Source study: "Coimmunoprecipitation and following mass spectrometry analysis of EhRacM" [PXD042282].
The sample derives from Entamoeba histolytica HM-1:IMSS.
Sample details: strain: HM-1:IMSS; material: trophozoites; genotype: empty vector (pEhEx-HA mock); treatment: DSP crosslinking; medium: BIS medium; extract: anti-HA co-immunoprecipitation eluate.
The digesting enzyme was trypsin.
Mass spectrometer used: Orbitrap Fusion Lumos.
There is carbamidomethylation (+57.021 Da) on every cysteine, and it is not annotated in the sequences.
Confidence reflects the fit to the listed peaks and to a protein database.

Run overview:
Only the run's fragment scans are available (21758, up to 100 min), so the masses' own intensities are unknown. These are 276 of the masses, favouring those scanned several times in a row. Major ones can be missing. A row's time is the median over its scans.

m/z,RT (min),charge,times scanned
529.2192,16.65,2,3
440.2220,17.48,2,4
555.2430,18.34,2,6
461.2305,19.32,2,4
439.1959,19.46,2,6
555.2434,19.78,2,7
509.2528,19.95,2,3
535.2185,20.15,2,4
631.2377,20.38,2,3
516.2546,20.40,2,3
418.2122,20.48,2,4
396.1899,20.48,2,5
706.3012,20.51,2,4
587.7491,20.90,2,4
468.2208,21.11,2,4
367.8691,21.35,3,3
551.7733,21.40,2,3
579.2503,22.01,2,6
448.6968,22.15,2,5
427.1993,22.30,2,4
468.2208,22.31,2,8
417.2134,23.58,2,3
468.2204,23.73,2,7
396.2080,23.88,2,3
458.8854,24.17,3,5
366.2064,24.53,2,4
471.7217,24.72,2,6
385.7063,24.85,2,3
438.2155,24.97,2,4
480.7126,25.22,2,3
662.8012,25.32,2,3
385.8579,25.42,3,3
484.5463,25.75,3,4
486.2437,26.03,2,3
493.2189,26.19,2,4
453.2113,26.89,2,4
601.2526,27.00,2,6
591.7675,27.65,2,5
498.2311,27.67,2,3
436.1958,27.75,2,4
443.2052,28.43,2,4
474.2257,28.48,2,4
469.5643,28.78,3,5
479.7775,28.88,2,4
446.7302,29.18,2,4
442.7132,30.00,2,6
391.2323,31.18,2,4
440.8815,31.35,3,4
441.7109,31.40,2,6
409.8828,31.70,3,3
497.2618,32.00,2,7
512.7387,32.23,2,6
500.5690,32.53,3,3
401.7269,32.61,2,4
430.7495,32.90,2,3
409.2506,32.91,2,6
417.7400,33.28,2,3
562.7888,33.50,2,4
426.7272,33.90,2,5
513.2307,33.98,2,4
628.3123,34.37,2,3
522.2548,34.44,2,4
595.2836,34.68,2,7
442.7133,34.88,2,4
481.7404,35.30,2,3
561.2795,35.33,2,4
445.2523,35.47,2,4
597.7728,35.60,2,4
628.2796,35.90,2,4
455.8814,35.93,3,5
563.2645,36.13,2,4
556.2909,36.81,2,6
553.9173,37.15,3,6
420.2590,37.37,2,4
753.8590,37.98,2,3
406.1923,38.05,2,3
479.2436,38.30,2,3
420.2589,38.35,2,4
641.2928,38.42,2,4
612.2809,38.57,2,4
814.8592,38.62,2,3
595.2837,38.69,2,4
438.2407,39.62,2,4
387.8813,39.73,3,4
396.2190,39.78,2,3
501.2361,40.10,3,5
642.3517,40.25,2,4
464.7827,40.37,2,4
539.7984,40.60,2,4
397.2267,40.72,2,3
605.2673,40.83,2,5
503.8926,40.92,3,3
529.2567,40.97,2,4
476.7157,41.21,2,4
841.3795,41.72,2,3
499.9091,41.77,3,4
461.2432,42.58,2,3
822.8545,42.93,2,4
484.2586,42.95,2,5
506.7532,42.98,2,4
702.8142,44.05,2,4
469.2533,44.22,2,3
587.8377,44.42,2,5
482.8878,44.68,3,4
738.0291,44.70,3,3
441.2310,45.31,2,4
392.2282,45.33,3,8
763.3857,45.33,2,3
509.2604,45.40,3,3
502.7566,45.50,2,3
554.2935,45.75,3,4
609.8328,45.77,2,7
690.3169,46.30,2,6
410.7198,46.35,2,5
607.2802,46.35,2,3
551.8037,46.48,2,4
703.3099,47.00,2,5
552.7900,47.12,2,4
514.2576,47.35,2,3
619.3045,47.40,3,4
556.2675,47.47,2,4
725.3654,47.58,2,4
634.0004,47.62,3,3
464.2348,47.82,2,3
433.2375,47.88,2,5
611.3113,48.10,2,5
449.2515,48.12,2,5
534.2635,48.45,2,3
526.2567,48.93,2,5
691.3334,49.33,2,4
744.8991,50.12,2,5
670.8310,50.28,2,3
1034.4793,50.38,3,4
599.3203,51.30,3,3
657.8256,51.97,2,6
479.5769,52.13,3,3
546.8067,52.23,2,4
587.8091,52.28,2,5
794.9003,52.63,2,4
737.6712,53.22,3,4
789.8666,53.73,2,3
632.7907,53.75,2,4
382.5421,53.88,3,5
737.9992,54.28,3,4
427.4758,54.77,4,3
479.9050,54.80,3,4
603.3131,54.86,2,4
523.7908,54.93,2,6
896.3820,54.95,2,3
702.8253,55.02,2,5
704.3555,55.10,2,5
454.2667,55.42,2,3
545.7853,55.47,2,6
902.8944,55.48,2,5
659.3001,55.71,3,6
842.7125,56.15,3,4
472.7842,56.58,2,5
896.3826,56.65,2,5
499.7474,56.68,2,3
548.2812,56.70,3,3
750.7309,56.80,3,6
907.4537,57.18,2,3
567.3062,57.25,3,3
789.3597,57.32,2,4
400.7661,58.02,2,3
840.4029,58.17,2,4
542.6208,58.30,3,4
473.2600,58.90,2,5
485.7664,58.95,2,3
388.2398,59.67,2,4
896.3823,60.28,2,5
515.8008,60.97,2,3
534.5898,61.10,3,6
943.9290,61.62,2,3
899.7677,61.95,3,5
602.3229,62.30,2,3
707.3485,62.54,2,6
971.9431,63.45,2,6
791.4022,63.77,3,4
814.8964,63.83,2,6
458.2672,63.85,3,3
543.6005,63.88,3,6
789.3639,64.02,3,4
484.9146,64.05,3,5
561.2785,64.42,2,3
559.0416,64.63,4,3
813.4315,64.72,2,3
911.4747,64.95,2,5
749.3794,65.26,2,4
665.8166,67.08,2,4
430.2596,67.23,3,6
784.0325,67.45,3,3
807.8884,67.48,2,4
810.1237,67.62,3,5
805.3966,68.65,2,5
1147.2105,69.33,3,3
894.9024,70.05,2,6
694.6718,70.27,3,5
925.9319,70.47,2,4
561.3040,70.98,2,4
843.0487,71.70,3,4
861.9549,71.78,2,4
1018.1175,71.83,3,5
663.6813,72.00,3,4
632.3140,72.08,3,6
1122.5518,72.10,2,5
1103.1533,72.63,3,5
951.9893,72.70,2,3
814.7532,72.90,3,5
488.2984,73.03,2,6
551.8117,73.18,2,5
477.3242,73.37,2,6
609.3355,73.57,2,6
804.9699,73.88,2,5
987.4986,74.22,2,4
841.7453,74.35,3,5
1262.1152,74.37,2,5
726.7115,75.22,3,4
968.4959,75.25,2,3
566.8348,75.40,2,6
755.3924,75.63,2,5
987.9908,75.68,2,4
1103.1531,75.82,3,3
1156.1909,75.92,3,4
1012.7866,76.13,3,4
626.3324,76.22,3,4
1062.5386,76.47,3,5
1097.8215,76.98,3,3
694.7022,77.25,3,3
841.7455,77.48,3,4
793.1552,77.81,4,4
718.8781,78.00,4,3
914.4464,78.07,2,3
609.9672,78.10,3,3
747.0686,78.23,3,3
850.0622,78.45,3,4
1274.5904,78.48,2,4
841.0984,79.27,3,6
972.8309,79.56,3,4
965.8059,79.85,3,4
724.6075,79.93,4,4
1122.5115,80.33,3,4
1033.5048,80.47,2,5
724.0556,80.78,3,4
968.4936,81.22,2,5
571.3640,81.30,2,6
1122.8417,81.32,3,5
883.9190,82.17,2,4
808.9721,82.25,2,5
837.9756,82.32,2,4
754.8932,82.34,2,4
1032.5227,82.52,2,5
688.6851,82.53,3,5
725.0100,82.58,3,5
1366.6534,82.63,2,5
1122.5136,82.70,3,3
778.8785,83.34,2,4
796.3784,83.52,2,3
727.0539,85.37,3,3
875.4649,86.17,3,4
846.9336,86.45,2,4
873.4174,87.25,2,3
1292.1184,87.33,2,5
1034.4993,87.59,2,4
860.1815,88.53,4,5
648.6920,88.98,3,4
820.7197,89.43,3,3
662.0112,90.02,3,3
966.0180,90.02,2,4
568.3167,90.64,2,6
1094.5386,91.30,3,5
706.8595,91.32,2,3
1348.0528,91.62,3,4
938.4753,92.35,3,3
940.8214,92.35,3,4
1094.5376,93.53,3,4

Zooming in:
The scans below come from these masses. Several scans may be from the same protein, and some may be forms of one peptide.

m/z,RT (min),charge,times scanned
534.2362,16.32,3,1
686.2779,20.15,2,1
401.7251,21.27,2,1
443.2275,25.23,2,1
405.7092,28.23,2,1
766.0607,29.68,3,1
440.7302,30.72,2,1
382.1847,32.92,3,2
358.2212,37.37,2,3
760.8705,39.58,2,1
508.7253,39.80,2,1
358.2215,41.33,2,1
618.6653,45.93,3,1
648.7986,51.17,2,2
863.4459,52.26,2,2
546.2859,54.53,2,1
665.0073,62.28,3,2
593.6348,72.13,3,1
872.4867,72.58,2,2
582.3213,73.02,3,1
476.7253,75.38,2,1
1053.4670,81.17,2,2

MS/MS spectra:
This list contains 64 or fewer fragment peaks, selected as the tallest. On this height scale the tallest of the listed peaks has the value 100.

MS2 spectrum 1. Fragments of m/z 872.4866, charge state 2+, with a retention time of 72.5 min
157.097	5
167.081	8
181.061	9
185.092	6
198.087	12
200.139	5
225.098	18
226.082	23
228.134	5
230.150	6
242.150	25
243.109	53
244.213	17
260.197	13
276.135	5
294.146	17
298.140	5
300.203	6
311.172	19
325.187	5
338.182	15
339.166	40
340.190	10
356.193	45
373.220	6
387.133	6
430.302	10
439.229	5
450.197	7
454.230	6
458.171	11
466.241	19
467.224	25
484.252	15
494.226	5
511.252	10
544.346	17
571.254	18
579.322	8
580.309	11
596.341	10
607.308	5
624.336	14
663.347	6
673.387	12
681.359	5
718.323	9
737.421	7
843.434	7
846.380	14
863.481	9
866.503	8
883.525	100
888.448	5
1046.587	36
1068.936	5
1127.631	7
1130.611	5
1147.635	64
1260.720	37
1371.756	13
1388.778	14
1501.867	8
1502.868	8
Leading candidate: QNLQITYPLENGIIK
Conf.: 99%
Peak labels:
883.53,y_8
1147.64,y_10
243.11,b_2
356.19,b_3
339.17,b_3-NH3
1260.72,y_11
1046.59,y_9
467.22,b_4-NH3
242.15,int(LQ)
226.08,b_2-NH3
466.24,b_4-H2O
225.10,b_2-H2O
544.35,y_5
484.25,b_4
338.18,b_3-H2O
1388.78,y_12
624.34,int(PLENGI)
1371.76,y_12-NH3
260.20,y_2
673.39,y_6
580.31,b_5-NH3
430.30,y_4
340.19,int(PLE)
511.25,int(PLENG)
863.48,parent-H2O(2+)
1502.87,y_13 M+1
1501.87,y_13
579.32,b_5-H2O
866.50,y_8-NH3
843.43,b_7-H2O
454.23,int(PLEN)
1130.61,y_10-NH3
200.14,int(NL-CO)
681.36,b_6-NH3
228.13,int(NL)

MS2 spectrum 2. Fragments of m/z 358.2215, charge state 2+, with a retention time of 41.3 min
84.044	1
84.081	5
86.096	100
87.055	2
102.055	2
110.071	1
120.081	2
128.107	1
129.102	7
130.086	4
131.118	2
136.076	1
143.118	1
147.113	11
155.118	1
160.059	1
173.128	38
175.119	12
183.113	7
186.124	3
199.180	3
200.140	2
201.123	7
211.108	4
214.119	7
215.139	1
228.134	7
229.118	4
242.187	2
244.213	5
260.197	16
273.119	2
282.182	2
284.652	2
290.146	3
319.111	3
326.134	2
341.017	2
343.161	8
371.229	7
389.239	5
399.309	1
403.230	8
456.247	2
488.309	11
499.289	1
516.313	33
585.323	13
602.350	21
Leading candidate: IGGVEIK
Conf.: 99%
Peak labels:
86.10,imm(L/I)
602.35,y_6
260.20,y_2
585.32,y_6-NH3
488.31,y_4
147.11,y_1
343.16,int(GGVE)
129.10,y_1-H2O
201.12,int(VE-CO)
228.13,b_3
371.23,y_3-H2O
214.12,int(GGV)
389.24,y_3
84.08,imm(K-NH3)
229.12,int(VE)
130.09,y_1-NH3
211.11,int(VE-H2O)
200.14,a_3
102.06,imm(E)
242.19,y_2-H2O
456.25,b_5
84.04,imm(E-H2O)
143.12,a_2

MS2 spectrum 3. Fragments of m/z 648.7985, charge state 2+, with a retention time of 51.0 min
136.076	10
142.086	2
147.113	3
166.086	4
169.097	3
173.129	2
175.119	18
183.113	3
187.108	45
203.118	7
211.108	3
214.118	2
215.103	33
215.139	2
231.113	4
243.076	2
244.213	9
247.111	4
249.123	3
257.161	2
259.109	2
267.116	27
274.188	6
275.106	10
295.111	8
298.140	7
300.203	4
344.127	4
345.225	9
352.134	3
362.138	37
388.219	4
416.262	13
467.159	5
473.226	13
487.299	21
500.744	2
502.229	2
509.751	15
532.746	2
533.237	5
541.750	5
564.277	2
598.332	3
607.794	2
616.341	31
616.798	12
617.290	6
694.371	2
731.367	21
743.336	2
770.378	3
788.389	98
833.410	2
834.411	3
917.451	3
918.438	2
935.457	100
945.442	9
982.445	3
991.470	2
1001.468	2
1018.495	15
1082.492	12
Leading candidate: DVM[Oxidation]FGDEAAAVR
Conf.: 99%
Peak labels:
935.46,y_9
788.39,y_8
187.11,a_2
362.14,b_3
215.10,b_2
616.34,y_6
267.12,int(M[Oxidation]F-CO)
731.37,y_7
487.30,y_5
175.12,y_1
1018.50,y_10-CH4SO
509.75,y_10-CH4SO(2+)
416.26,y_4
616.80,parent-CH4SO(2+)
1082.49,y_10
345.23,y_3
295.11,int(M[Oxidation]F)
298.14,b_3-CH4SO
274.19,y_2
467.16,int(M[Oxidation]FGD)
541.75,y_10(2+)
533.24,y_10-NH3(2+)
344.13,b_3-H2O
247.11,int(VM[Oxidation])
770.38,y_8-H2O
917.45,y_9-H2O
598.33,y_6-H2O
352.13,int(M[Oxidation]FG)
918.44,y_9-NH3
257.16,y_2-NH3
214.12,int(AAA)
532.75,y_10-H2O(2+)
502.23,b_5-CH4SO

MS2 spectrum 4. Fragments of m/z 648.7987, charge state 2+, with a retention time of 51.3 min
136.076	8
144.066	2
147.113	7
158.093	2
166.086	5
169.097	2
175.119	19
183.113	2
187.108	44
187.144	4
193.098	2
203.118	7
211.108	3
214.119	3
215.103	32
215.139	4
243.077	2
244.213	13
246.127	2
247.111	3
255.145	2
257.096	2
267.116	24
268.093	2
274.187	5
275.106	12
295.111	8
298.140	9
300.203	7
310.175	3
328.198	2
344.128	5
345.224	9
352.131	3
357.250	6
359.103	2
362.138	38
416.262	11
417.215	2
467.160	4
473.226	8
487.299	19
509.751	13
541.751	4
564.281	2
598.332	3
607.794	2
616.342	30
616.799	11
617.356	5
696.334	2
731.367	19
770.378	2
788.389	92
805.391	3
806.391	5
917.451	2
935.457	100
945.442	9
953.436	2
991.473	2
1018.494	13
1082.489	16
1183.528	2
The same precursor as scan 3 and at about the same time. Recurring here: that scan's y_4, y_5, y_6, y_7, y_8, y_9, y_10 and y_10(2+).
Leading candidate: DVM[Oxidation]FGDEAAAVR
Conf.: 99%
Peak labels:
935.46,y_9
788.39,y_8
187.11,a_2
362.14,b_3
215.10,b_2
616.34,y_6
267.12,int(M[Oxidation]F-CO)
175.12,y_1
487.30,y_5
731.37,y_7
1082.49,y_10
1018.49,y_10-CH4SO
509.75,y_10-CH4SO(2+)
616.80,parent-CH4SO(2+)
416.26,y_4
298.14,b_3-CH4SO
345.22,y_3
295.11,int(M[Oxidation]F)
344.13,b_3-H2O
274.19,y_2
467.16,int(M[Oxidation]FGD)
541.75,y_10(2+)
598.33,y_6-H2O
247.11,int(VM[Oxidation])
352.13,int(M[Oxidation]FG)
214.12,int(AAA)
770.38,y_8-H2O
158.09,y_1-NH3
917.45,y_9-H2O
328.20,y_3-NH3

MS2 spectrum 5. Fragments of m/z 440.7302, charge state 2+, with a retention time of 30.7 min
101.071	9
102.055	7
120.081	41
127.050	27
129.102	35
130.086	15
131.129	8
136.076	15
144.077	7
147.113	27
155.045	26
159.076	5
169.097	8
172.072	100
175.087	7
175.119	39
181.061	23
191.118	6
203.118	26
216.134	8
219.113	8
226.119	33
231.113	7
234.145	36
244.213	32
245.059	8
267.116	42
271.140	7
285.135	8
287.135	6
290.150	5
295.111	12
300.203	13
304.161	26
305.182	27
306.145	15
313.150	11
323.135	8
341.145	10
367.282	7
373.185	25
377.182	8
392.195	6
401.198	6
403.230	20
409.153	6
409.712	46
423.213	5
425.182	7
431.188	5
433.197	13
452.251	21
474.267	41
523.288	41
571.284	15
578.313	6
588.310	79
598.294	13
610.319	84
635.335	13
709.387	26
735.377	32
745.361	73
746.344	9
Leading candidate: GNVSAFASK
Conf.: 99%
Peak labels:
172.07,b_2
610.32,y_6
120.08,imm(F)
523.29,y_5
234.15,y_2
129.10,y_1-H2O
305.18,y_3
147.11,y_1
155.05,b_2-NH3
709.39,y_7
452.25,y_4
306.15,int(SAF)
130.09,y_1-NH3
341.15,b_4-NH3
377.18,int(SAFA)
216.13,y_2-H2O
144.08,a_2
271.14,b_3
290.15,int(AFA)
Another precursor seems to contribute: M[Oxidation]FNAVER (2+), giving y_1 175.12, b_2 295.11, y_2 304.16, y_3 403.23, b_3 409.15, y_4 474.27, y_5 588.31, y_6 735.38

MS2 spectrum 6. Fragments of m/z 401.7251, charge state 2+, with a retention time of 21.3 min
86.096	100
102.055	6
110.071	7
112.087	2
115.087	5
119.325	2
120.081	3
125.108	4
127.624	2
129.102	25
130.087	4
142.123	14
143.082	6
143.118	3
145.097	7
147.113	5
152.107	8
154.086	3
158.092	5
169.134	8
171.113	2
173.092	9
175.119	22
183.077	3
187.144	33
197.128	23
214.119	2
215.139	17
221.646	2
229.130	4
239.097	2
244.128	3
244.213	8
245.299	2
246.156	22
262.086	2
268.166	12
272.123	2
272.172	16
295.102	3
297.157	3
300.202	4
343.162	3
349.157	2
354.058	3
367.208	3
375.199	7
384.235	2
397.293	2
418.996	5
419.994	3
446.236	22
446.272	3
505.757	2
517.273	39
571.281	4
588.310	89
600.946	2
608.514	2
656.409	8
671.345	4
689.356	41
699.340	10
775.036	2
Leading candidate: LTAAAEAR
Conf.: 99%
Peak labels:
86.10,imm(L/I)
588.31,y_6
689.36,y_7
517.27,y_5
187.14,a_2
197.13,b_2-H2O
175.12,y_1
446.24,y_4
246.16,y_2
215.14,b_2
268.17,b_3-H2O
173.09,int(TA)
145.10,int(TA-CO)
375.20,y_3
102.06,imm(E)
143.08,int(AA)
115.09,int(AA-CO)
158.09,y_1-NH3
671.35,y_7-H2O
229.13,y_2-NH3
571.28,y_6-NH3
244.13,int(TAA)
343.16,int(AAAE)
272.12,int(AAE)
214.12,int(AAA)
112.09,imm(R-NH3)

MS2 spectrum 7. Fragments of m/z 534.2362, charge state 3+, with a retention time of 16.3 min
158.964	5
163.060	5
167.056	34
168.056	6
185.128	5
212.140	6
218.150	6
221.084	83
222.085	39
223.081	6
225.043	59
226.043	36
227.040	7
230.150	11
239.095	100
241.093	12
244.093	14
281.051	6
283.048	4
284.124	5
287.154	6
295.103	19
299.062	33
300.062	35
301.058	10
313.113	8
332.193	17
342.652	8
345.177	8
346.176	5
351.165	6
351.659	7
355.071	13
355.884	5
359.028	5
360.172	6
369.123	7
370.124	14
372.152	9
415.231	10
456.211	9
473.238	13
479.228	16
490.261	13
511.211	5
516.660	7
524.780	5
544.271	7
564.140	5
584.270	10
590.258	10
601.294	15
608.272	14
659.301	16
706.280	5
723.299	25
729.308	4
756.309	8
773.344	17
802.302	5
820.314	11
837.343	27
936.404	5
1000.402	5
Leading candidate: TKDQQYNDEM[Oxidation]NAK
Conf.: 99%
Peak labels:
837.34,y_7
723.30,y_6
332.19,y_3
773.34,y_7-CH4SO
479.23,y_4
659.30,y_6-CH4SO
601.29,b_5
608.27,y_5
473.24,b_4
230.15,b_2
820.31,y_7-NH3
415.23,y_4-CH4SO
584.27,b_5-NH3
590.26,y_5-H2O
372.15,int(DQQ)
456.21,b_4-NH3
345.18,b_3
544.27,y_5-CH4SO
212.14,b_2-H2O
218.15,y_2
1000.40,y_8
936.40,y_8-CH4SO

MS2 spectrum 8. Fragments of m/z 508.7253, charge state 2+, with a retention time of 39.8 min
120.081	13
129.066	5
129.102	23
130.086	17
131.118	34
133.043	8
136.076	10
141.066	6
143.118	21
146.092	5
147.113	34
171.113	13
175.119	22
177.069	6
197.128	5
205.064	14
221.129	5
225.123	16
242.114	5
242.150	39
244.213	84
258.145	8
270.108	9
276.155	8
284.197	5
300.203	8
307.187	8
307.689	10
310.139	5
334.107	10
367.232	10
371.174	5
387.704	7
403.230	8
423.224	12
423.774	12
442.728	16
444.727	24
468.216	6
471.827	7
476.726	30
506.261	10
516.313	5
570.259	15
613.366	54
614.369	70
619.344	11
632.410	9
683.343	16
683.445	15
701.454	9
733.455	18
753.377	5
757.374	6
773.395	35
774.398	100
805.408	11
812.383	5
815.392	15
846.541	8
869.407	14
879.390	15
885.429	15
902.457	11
Leading candidate: M[Oxidation]GEIM[Oxidation]FEK
Conf.: 99%
Peak labels:
147.11,y_1
476.73,parent-CH4SO(2+)
129.10,y_1-H2O
130.09,y_1-NH3
683.34,y_5
570.26,y_4
205.06,b_2
869.41,y_7
120.08,imm(F)
423.22,y_3
805.41,y_7-CH4SO
619.34,y_5-CH4SO
334.11,b_3
506.26,y_4-CH4SO
270.11,b_3-CH4SO
276.16,y_2
258.15,y_2-H2O
177.07,a_2
141.07,b_2-CH4SO
812.38,y_6

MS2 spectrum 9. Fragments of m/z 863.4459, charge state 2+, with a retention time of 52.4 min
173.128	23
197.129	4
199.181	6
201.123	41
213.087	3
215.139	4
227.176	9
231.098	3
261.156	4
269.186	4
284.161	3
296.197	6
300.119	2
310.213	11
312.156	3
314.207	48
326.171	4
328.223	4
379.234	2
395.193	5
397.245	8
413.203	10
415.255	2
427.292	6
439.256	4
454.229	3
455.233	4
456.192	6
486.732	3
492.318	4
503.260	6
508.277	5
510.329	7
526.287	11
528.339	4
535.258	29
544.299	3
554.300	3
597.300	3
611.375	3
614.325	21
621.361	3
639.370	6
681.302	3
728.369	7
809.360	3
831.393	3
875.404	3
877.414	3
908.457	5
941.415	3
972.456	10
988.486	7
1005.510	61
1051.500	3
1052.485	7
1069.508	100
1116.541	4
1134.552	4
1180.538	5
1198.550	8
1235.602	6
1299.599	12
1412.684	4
Leading candidate: SILLTEPPM[Oxidation]NPQQNK
Conf.: 99%
Peak labels:
1069.51,y_9
1005.51,y_9-CH4SO
314.21,b_3
201.12,b_2
535.26,y_9(2+)
173.13,a_2
614.33,y_5
1299.60,y_11
310.21,int(LLT-H2O)
972.46,y_8
227.18,int(IL)
1198.55,y_10
1052.49,y_9-NH3
510.33,b_5-H2O
728.37,y_6
503.26,y_9-CH4SO(2+)
639.37,b_6-H2O
199.18,int(IL-CO)
427.29,b_4
456.19,int(PPM[Oxidation]N)
296.20,b_3-H2O
1235.60,y_11-CH4SO
1180.54,y_10-H2O
908.46,y_8-CH4SO
215.14,int(LT)
261.16,y_2
528.34,b_5
1412.68,y_12
328.22,int(LLT)
1134.55,y_10-CH4SO
197.13,int(LT-H2O)
875.40,y_7
486.73,y_8(2+)
681.30,int(PPM[Oxidation]NPQ)
231.10,int(TE)
213.09,int(TE-H2O)
597.30,y_5-NH3

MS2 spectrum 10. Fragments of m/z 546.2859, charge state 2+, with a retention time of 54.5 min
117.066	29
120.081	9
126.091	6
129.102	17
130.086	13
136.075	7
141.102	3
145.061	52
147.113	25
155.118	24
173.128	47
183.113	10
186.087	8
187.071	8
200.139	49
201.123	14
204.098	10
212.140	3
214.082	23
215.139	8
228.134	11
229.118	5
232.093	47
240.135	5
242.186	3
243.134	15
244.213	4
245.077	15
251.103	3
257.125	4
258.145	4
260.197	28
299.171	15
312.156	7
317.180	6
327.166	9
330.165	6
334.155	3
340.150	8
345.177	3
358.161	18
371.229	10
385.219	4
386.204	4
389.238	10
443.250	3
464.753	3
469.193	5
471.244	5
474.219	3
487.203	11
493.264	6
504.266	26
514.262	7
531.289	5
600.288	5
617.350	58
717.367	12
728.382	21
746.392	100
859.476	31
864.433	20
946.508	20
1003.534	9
Leading candidate: NIFWQQQK
Conf.: 90%
Peak labels:
200.14,a_2
147.11,y_1
864.43,y_6
129.10,y_1-H2O
130.09,y_1-NH3
717.37,y_5
228.13,b_2
120.08,imm(F)
514.26,y_4-NH3
531.29,y_4
386.20,y_3-NH3
385.22,y_3-H2O
258.15,y_2-NH3
Another precursor seems to contribute: SGSLELDELK (2+), giving b_2 145.06, b_3 232.09, y_2 260.20, b_4 345.18, y_3 389.24, b_5 474.22, y_4 504.27, y_5 617.35, y_6 746.39, y_7 859.48, y_8 946.51, y_9 1003.53

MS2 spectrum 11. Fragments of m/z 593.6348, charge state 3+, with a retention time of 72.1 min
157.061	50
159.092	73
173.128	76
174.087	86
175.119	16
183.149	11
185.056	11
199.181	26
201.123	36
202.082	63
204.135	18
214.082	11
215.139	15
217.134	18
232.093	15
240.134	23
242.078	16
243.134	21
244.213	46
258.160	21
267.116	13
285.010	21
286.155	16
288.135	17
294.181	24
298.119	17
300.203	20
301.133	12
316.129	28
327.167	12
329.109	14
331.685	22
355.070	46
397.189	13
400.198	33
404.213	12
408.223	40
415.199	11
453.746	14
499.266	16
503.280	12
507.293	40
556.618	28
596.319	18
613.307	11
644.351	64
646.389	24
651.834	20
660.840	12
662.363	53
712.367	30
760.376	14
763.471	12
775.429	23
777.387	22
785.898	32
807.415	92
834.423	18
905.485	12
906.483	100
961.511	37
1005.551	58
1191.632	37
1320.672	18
Leading candidate: NSGSIEWVVYHVNFK
Conf.: 99%
Peak labels:
906.48,y_7
807.42,y_6
174.09,a_2
173.13,int(SI-CO)
159.09,imm(W)
644.35,y_5
202.08,b_2
1005.55,y_8
408.22,y_3
507.29,y_4
1191.63,y_9
201.12,int(SI)
400.20,int(VYH)
316.13,int(EW)
294.18,y_2
243.13,int(IE)
258.16,int(WV-CO)
651.83,y_10-H2O(2+)
596.32,y_9(2+)
1320.67,y_10
288.14,int(EW-CO)
298.12,int(EW-H2O)
499.27,int(VVYH)
242.08,b_3-NH3
286.16,int(WV)
232.09,int(SGS)
215.14,int(IE-CO)
453.75,y_7(2+)
329.11,b_4-NH3
397.19,int(EWV-H2O)
404.21,y_6(2+)
503.28,y_8(2+)
660.84,y_10(2+)
185.06,b_2-NH3
415.20,int(EWV)
214.08,int(SGS-H2O)

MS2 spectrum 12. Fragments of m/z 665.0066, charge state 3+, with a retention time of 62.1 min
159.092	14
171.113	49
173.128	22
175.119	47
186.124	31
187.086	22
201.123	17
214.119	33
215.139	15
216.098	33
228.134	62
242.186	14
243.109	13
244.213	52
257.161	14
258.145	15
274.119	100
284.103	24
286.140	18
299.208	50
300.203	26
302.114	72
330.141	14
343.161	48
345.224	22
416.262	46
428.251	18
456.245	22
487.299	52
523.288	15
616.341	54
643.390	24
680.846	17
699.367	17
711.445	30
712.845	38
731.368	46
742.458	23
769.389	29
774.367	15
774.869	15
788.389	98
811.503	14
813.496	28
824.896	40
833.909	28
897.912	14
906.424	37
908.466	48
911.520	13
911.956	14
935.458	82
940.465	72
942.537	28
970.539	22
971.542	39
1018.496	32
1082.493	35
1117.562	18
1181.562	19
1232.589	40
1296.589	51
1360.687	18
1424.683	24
Against scan 4, this peptide measures about 696.42 Da heavier. The peaks in common include that scan's y_3, y_4, y_5, y_6, y_7, y_8, y_9 and y_10. Moved by the same mass: that scan's b_2 to 911.52 (b_9 here).
Leading candidate: IGGVEIKDVM[Oxidation]FGDEAAAVR
Conf.: 99%
Peak labels:
788.39,y_8
935.46,y_9
940.47,y_18(2+)
228.13,b_3
616.34,y_6
487.30,y_5
1296.59,y_12
171.11,b_2
343.16,int(GGVE)
908.47,y_18-CH4SO(2+)
175.12,y_1
416.26,y_4
731.37,y_7
1232.59,y_12-CH4SO
824.90,b_16(2+)
712.85,y_13(2+)
1082.49,y_10
214.12,int(GGV)
1018.50,y_10-CH4SO
769.39,y_14(2+)
833.91,y_15(2+)
1424.68,y_13
345.22,y_3
456.25,b_5
1181.56,y_11
1117.56,y_11-CH4SO
286.14,int(GVE)
428.25,a_5
1360.69,y_13-CH4SO
680.85,y_13-CH4SO(2+)
911.96,y_17(2+)
242.19,int(IK)
257.16,y_2-NH3
911.52,b_9

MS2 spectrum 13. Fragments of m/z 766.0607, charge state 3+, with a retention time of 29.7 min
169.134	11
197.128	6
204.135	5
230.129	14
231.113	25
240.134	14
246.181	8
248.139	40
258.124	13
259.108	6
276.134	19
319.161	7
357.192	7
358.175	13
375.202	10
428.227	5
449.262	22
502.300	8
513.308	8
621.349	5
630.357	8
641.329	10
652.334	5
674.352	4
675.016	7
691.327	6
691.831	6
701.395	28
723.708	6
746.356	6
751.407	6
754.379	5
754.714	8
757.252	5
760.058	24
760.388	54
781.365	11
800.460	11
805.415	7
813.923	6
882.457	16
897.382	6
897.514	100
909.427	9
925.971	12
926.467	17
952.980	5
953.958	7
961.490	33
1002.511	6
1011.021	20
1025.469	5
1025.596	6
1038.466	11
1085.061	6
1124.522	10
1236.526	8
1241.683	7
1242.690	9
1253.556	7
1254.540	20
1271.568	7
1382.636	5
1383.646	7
Leading candidate: QFVASHQQESEKPVAQQQVK
Conf.: 99%
Peak labels:
897.51,y_8
760.39,parent-NH3(3+)
248.14,a_2
961.49,y_17(2+)
701.40,y_6
760.06,parent-H2O(3+)
449.26,y_8(2+)
1011.02,y_18(2+)
1254.54,b_11-NH3
276.13,b_2
926.47,y_16(2+) M+1
882.46,y_15(2+)
258.12,b_2-H2O
358.18,b_3-NH3
925.97,y_16(2+)
169.13,int(PV-CO)
1038.47,b_9-NH3
781.37,b_7-NH3
800.46,y_7
641.33,y_17(3+)
375.20,b_3
1124.52,b_10-H2O
909.43,b_8-NH3
1242.69,y_11 M+1
513.31,y_9(2+)
246.18,y_2
502.30,y_4
630.36,y_5
1253.56,b_11-H2O
805.42,y_14-NH3(2+)
1241.68,y_11
1383.65,b_12-NH3 M+1
357.19,b_3-H2O
1271.57,b_11
197.13,int(PV)
691.83,b_12-H2O(2+) M+1
1002.51,y_18-NH3(2+)
691.33,b_12-H2O(2+)
259.11,b_2-NH3
813.92,y_14(2+)
428.23,b_4-H2O
621.35,y_11(2+)
1382.64,b_12-NH3
674.35,y_18(3+)

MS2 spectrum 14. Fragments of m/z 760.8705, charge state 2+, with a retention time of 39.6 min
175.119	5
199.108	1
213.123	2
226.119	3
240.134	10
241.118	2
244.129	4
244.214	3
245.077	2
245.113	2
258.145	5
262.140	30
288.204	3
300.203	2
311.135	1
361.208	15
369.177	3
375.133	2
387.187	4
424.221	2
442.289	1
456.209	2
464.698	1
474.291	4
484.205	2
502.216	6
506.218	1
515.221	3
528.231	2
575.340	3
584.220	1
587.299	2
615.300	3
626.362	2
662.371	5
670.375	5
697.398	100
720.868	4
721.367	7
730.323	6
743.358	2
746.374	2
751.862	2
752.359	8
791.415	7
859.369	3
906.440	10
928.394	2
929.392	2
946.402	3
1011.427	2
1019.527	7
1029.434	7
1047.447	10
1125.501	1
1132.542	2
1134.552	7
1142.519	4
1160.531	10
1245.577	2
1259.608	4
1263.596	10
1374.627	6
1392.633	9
Leading candidate: KEEDLDESTIVDK
Conf.: 99%
Peak labels:
262.14,y_2
361.21,y_3
1263.60,y_11
240.13,b_2-H2O
1160.53,b_10
1047.45,b_9
906.44,y_8
1392.63,y_12
752.36,parent-NH3(2+)
1029.43,b_9-H2O
791.42,y_7
1134.55,y_10
1019.53,y_9
730.32,b_6
502.22,b_4
1374.63,b_12
258.15,b_2
662.37,y_6
1259.61,b_11
244.13,y_2-H2O
474.29,y_4
387.19,b_3
1142.52,b_10-H2O
615.30,b_5
515.22,b_9-H2O(2+)
859.37,b_7
369.18,b_3-H2O
946.40,b_8
575.34,y_5
245.08,int(ED)
929.39,b_8-H2O M+1
928.39,b_8-H2O
241.12,b_2-NH3
751.86,parent-H2O(2+)
245.11,y_2-NH3
484.21,b_4-H2O
1245.58,y_11-H2O
587.30,a_5
1132.54,a_10
464.70,b_8-H2O(2+)

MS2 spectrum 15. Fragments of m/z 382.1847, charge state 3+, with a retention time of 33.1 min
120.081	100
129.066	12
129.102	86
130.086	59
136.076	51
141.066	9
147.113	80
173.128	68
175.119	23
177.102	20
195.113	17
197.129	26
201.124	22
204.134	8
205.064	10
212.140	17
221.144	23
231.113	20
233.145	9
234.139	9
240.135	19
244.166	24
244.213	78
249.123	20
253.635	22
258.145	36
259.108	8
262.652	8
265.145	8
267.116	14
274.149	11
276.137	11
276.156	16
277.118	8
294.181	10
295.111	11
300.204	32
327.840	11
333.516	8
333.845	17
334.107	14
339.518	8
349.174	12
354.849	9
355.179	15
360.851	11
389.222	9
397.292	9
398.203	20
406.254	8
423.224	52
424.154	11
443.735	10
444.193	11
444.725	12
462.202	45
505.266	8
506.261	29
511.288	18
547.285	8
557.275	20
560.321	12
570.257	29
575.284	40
Compared with scan 8, the neutral mass is about 128.10 Da heavier. Shared peaks include that scan's y_1, y_2, y_3 and y_4. Shifted by that mass: scan 8's b_3 to 462.20 (b_4 here).
Leading candidate: KM[Oxidation]GEIM[Oxidation]FEK
Conf.: 99%
Peak labels:
120.08,imm(F)
129.10,y_1-H2O
147.11,y_1
130.09,y_1-NH3
423.22,y_3
462.20,b_4
575.28,b_5
258.15,y_2-H2O
570.26,y_4
506.26,y_4-CH4SO
398.20,b_4-CH4SO
557.28,b_5-H2O
511.29,b_5-CH4SO
212.14,b_2-CH4SO
276.16,y_2
334.11,int(M[Oxidation]GE)
444.19,b_4-H2O
276.14,b_2
424.15,int(M[Oxidation]FE)
360.85,parent-CH4SO(3+)
259.11,b_2-NH3
277.12,y_4-NH3(2+)

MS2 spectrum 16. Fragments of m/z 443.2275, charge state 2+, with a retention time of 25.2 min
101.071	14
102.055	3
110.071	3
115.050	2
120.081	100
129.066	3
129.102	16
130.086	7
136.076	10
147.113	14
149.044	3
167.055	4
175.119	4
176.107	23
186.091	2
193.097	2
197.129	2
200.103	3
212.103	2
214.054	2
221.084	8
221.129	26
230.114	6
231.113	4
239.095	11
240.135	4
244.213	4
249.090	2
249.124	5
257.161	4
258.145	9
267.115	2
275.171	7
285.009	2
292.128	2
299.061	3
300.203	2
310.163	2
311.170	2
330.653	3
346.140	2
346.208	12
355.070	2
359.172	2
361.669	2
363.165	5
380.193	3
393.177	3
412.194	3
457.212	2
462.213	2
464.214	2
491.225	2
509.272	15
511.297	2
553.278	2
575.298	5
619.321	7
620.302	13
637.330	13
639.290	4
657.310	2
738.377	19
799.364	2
Leading candidate: FTQYAQK
Conf.: 99%
Peak labels:
120.08,imm(F)
221.13,a_2
738.38,y_6
129.10,y_1-H2O
509.27,y_4
147.11,y_1
101.07,imm(Q)
620.30,y_5-NH3
637.33,y_5
346.21,y_3
136.08,imm(Y)
258.15,y_2-NH3
130.09,y_1-NH3
275.17,y_2
230.11,int(TQ)
249.12,b_2
363.17,int(QYA)
257.16,y_2-H2O
231.11,b_2-H2O
200.10,int(AQ)
393.18,int(TQY)
212.10,int(TQ-H2O)
359.17,b_3-H2O
491.23,int(QYAQ)
464.21,int(TQYA)
292.13,int(QY)

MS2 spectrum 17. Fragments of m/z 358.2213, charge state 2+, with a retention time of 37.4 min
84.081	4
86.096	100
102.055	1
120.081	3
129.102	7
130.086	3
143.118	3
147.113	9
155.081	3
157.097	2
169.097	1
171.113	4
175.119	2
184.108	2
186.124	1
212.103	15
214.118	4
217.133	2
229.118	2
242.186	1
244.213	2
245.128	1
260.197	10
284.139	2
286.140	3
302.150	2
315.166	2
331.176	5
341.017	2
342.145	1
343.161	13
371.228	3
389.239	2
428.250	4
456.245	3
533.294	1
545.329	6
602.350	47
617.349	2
Same precursor as scan 2, but 4 min earlier. Shared peaks include that scan's b_5, y_1, y_2, y_3 and y_6.
Leading candidate: IGGVEIK
Conf.: 99%
Peak labels:
86.10,imm(L/I)
602.35,y_6
343.16,int(GGVE)
260.20,y_2
147.11,y_1
129.10,y_1-H2O
545.33,y_5
171.11,b_2
214.12,int(GGV)
84.08,imm(K-NH3)
428.25,a_5
371.23,y_3-H2O
130.09,y_1-NH3
456.25,b_5
143.12,a_2
286.14,int(GVE)
389.24,y_3
157.10,int(GV)
229.12,int(VE)
242.19,y_2-H2O
102.06,imm(E)

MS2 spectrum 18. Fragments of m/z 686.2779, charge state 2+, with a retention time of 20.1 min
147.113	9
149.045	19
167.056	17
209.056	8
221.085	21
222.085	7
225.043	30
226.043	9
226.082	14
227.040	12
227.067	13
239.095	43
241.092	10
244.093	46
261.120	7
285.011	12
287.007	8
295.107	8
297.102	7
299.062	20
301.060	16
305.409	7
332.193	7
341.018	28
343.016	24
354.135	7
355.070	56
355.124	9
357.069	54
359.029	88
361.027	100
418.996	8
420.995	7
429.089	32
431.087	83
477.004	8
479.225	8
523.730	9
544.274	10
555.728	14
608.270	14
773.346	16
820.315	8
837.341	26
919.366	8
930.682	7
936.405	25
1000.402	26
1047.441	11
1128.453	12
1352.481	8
Compared with scan 7, the neutral mass is about 229.15 Da lighter. The peaks in common include that scan's y_3, y_4, y_5, y_7 and y_8. Moved by the same mass: that scan's b_4 to 244.09 (b_2 here).
Leading candidate: DQQYNDEM[Oxidation]NAK
Conf.: 99%
Peak labels:
244.09,b_2
1000.40,y_8
837.34,y_7
936.41,y_8-CH4SO
773.35,y_7-CH4SO
608.27,y_5
226.08,b_2-H2O
555.73,y_9-H2O(2+)
227.07,b_2-NH3
1128.45,y_9
544.27,y_5-CH4SO
147.11,y_1
355.12,b_3-NH3
820.32,y_7-NH3
479.23,y_4
332.19,y_3

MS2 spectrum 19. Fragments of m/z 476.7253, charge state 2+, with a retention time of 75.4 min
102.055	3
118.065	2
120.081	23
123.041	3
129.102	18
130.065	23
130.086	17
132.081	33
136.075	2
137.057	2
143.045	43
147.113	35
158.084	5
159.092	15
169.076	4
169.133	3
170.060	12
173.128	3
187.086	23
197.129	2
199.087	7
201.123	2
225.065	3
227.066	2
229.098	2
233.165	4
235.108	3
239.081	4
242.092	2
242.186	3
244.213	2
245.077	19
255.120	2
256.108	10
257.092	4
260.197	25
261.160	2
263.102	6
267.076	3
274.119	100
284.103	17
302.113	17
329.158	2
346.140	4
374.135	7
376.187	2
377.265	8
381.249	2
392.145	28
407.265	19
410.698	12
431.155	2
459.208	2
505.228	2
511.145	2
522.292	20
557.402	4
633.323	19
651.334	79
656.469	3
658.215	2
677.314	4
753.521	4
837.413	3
Leading candidate: DWEDFLK
Conf.: 99%
Peak labels:
274.12,a_2
651.33,y_5
147.11,y_1
392.15,int(EDF)
260.20,y_2
120.08,imm(F)
522.29,y_4
245.08,int(ED)
407.27,y_3
633.32,y_5-H2O
129.10,y_1-H2O
284.10,b_2-H2O
302.11,b_2
130.09,y_1-NH3
159.09,imm(W)
410.70,y_6-NH3(2+)
374.14,int(EDF-H2O)
263.10,int(DF)
233.17,int(FL-CO)
235.11,int(DF-CO)
837.41,y_6
242.19,y_2-H2O
102.06,imm(E)
431.16,b_3
505.23,int(EDFL)
261.16,int(FL)
376.19,int(DFL)
227.07,int(ED-H2O)

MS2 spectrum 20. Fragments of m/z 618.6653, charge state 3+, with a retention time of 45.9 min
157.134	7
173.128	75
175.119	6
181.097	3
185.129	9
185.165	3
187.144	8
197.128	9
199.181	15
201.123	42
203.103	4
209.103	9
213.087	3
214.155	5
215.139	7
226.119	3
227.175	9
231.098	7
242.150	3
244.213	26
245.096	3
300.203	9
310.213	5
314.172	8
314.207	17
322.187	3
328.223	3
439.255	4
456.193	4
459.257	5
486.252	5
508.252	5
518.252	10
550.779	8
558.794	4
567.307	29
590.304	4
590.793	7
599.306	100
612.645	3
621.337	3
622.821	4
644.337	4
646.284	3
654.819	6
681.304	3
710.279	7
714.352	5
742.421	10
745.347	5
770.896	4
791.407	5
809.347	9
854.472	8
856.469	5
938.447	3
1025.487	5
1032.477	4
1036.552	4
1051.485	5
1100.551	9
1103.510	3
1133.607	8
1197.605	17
Relative to scan 9, the neutral mass is about 128.10 Da heavier. Shared peaks include that scan's b_2 and b_3. Shifted by that mass, divided by the ion's charge: scan 9's y_5 to 742.42 (y_6 here), y_6 to 856.47 (y_7 here), y_8 to 1100.55 (y_9 here), y_8(2+) to 550.78 (y_9(2+) here), y_9 to 1197.61 (y_10 here).
Leading candidate: SILLTEPPM[Oxidation]NPQQNKK
Conf.: 90%
Peak labels:
599.31,y_10(2+)
173.13,a_2
201.12,b_2
567.31,y_10-CH4SO(2+)
314.21,b_3
1197.61,y_10
199.18,int(IL-CO)
742.42,y_6
197.13,int(LT-H2O)
1100.55,y_9
227.18,int(IL)
187.14,int(LT-CO)
550.78,y_9(2+)
1133.61,y_10-CH4SO
590.79,y_10-NH3(2+)
215.14,int(LT)
231.10,int(TE)
654.82,y_11-H2O(2+)
714.35,y_12(2+)
310.21,int(LLT-H2O)
856.47,y_7
203.10,int(TE-CO)
1036.55,y_9-CH4SO
770.90,y_13(2+)
456.19,int(PPM[Oxidation]N)
328.22,int(LLT)
681.30,int(PPM[Oxidation]NPQ)
245.10,int(PM[Oxidation])
213.09,int(TE-H2O)
226.12,int(PQ)

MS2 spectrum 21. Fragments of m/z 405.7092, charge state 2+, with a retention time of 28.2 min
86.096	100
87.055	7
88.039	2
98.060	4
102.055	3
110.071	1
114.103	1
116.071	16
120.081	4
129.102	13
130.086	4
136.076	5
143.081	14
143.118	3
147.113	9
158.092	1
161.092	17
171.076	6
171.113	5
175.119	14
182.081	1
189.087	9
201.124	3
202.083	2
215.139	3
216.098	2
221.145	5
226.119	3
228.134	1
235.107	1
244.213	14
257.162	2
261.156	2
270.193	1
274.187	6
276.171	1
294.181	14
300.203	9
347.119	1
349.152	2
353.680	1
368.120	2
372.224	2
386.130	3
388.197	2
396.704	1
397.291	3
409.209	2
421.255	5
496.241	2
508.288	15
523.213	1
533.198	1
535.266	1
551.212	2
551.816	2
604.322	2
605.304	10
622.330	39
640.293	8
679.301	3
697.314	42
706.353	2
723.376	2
Leading candidate: STNSFVR
Conf.: 99%
Peak labels:
622.33,y_5
161.09,a_2
508.29,y_4
175.12,y_1
605.30,y_5-NH3
189.09,b_2
87.06,imm(N)
274.19,y_2
171.08,b_2-H2O
421.26,y_3
120.08,imm(F)
706.35,y_6-NH3
604.32,y_5-H2O
257.16,y_2-NH3
349.15,int(NSF)
723.38,y_6
396.70,parent-H2O(2+)
158.09,y_1-NH3
353.68,y_6-NH3(2+)

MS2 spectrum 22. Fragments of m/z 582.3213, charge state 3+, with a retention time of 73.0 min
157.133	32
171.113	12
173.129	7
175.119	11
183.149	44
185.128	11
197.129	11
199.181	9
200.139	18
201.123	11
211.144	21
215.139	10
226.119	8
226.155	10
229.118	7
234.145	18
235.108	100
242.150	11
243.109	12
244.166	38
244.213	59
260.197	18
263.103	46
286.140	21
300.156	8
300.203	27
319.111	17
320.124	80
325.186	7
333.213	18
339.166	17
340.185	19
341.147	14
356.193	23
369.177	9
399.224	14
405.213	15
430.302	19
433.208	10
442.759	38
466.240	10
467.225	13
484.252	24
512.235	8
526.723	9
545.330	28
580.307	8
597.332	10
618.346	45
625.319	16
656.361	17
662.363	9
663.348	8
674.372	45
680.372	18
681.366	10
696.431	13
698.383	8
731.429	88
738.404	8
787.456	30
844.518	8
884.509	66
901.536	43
Compared with scan 1, this peptide measures about 0.98 Da heavier. The peaks in common include scan 1's b_2, b_3, b_4, y_2 and y_4. Shifted by that mass: that scan's y_5 to 545.33, y_6 to 674.37, y_8 to 884.51.
Leading candidate: QNLQITYPLEN[Deamidated]GIIK
Conf.: 99%
Peak labels:
884.51,y_8
674.37,y_6
442.76,y_8(2+)
787.46,y_7
545.33,y_5
484.25,b_4
356.19,b_3
286.14,int(N[Deamidated]GI)
430.30,y_4
340.19,int(PLE)
680.37,b_6-H2O
260.20,y_2
656.36,y_6-H2O
339.17,b_3-NH3
625.32,int(PLEN[Deamidated]GI)
399.22,int(N[Deamidated]GII)
467.23,b_4-NH3
243.11,b_2
597.33,b_5
466.24,b_4-H2O
698.38,b_6
512.24,int(PLEN[Deamidated]G)
580.31,b_5-NH3

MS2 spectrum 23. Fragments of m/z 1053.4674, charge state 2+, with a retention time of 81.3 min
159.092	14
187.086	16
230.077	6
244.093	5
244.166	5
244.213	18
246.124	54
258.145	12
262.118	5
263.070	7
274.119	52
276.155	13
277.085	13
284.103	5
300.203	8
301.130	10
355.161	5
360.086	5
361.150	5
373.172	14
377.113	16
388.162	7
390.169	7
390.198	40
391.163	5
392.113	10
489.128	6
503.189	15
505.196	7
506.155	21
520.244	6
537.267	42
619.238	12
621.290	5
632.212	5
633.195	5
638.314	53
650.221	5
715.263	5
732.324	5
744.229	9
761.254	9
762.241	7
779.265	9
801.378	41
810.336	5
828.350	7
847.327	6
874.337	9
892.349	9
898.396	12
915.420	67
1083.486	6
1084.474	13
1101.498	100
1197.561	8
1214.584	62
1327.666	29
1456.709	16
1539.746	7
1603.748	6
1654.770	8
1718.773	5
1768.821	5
Leading candidate: SWNDM[Oxidation]ELLWNYTFNEK
Conf.: 99%
Peak labels:
1101.50,y_8
915.42,y_7
1214.58,y_9
246.12,a_2
638.31,y_5
274.12,b_2
537.27,y_4
801.38,y_6
390.20,y_3
1327.67,y_10
506.16,int(NDM[Oxidation]E)
1456.71,y_11
377.11,int(NDM[Oxidation])
503.19,b_4
373.17,y_3-NH3
159.09,imm(W)
276.16,y_2
277.09,int(M[Oxidation]E)
1084.47,y_8-NH3
898.40,y_7-NH3
258.15,y_2-H2O
301.13,int(WN)
392.11,int(DM[Oxidation]E)
761.25,b_6-H2O
874.34,b_7-H2O
892.35,b_7
779.27,b_6
1654.77,y_13-CH4SO
1197.56,y_9-NH3
263.07,int(DM[Oxidation])
390.17,int(M[Oxidation]EL)
762.24,b_6-NH3
1539.75,y_12-CH4SO
505.20,int(DM[Oxidation]EL)
828.35,b_7-CH4SO
388.16,b_3
520.24,y_4-NH3
1083.49,y_8-H2O
230.08,int(ND)
1603.75,y_12
1768.82,y_14-CH4SO
715.26,b_6-CH4SO
633.20,b_5-NH3
1718.77,y_13
632.21,b_5-H2O
262.12,int(FN)
391.16,int(FNE)
650.22,b_5
244.09,int(NE)
621.29,y_5-NH3

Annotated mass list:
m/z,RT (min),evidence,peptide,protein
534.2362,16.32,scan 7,TKDQQYNDEM[Oxidation]NAK,Variant sh3 domain containing protein (C4M2J9)
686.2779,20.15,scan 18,DQQYNDEM[Oxidation]NAK,Variant sh3 domain containing protein (C4M2J9)
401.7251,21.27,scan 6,LTAAAEAR,Variant sh3 domain containing protein (C4M2J9)
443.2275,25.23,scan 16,FTQYAQK,Variant sh3 domain containing protein (C4M2J9)
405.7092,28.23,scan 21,STNSFVR,Variant sh3 domain containing protein (C4M2J9)
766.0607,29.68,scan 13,QFVASHQQESEKPVAQQQVK,Variant sh3 domain containing protein (C4M2J9)
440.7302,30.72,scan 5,GNVSAFASK,Variant sh3 domain containing protein (C4M2J9)
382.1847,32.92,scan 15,KM[Oxidation]GEIM[Oxidation]FEK,Actin-related protein 2 (C4M5I6)
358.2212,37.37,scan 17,IGGVEIK,Actin-related protein 2 (C4M5I6)
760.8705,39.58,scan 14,KEEDLDESTIVDK,Variant sh3 domain containing protein (C4M2J9)
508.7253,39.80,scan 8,M[Oxidation]GEIM[Oxidation]FEK,Actin-related protein 2 (C4M5I6)
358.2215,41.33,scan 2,IGGVEIK,Actin-related protein 2 (C4M5I6)
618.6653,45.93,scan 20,SILLTEPPM[Oxidation]NPQQNKK,Actin-related protein 2 (C4M5I6)
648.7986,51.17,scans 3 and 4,DVM[Oxidation]FGDEAAAVR,Actin-related protein 2 (C4M5I6)
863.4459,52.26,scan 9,SILLTEPPM[Oxidation]NPQQNK,Actin-related protein 2 (C4M5I6)
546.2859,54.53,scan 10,NIFWQQQK,Variant sh3 domain containing protein (C4M2J9)
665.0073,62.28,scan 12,IGGVEIKDVM[Oxidation]FGDEAAAVR,Actin-related protein 2 (C4M5I6)
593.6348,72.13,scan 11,NSGSIEWVVYHVNFK,Variant sh3 domain containing protein (C4M2J9)
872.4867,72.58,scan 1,QNLQITYPLENGIIK,Actin-related protein 2 (C4M5I6)
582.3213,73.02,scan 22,QNLQITYPLEN[Deamidated]GIIK,Actin-related protein 2 (C4M5I6)
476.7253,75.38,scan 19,DWEDFLK,Variant sh3 domain containing protein (C4M2J9)
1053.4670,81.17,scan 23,SWNDM[Oxidation]ELLWNYTFNEK,Actin-related protein 2 (C4M5I6)

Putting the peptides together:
- Scans 1, 2, 3, 4, 8, 9, 12, 15, 17, 20, 22 and 23: 9 peptides of Actin-related protein 2 (EHI_111050, C4M5I6). These scans cover residues 42-91 and 100-124 of its 401 residues.
- Scans 5, 6, 7, 10, 11, 13, 14, 16, 18, 19 and 21: 11 peptides of Variant sh3 domain containing protein (EHI_054800, C4M2J9). These scans cover residues 22-36, 100-106, 120-132, 136-142, 158-178, 197-204 and 243-278 of its 471 residues.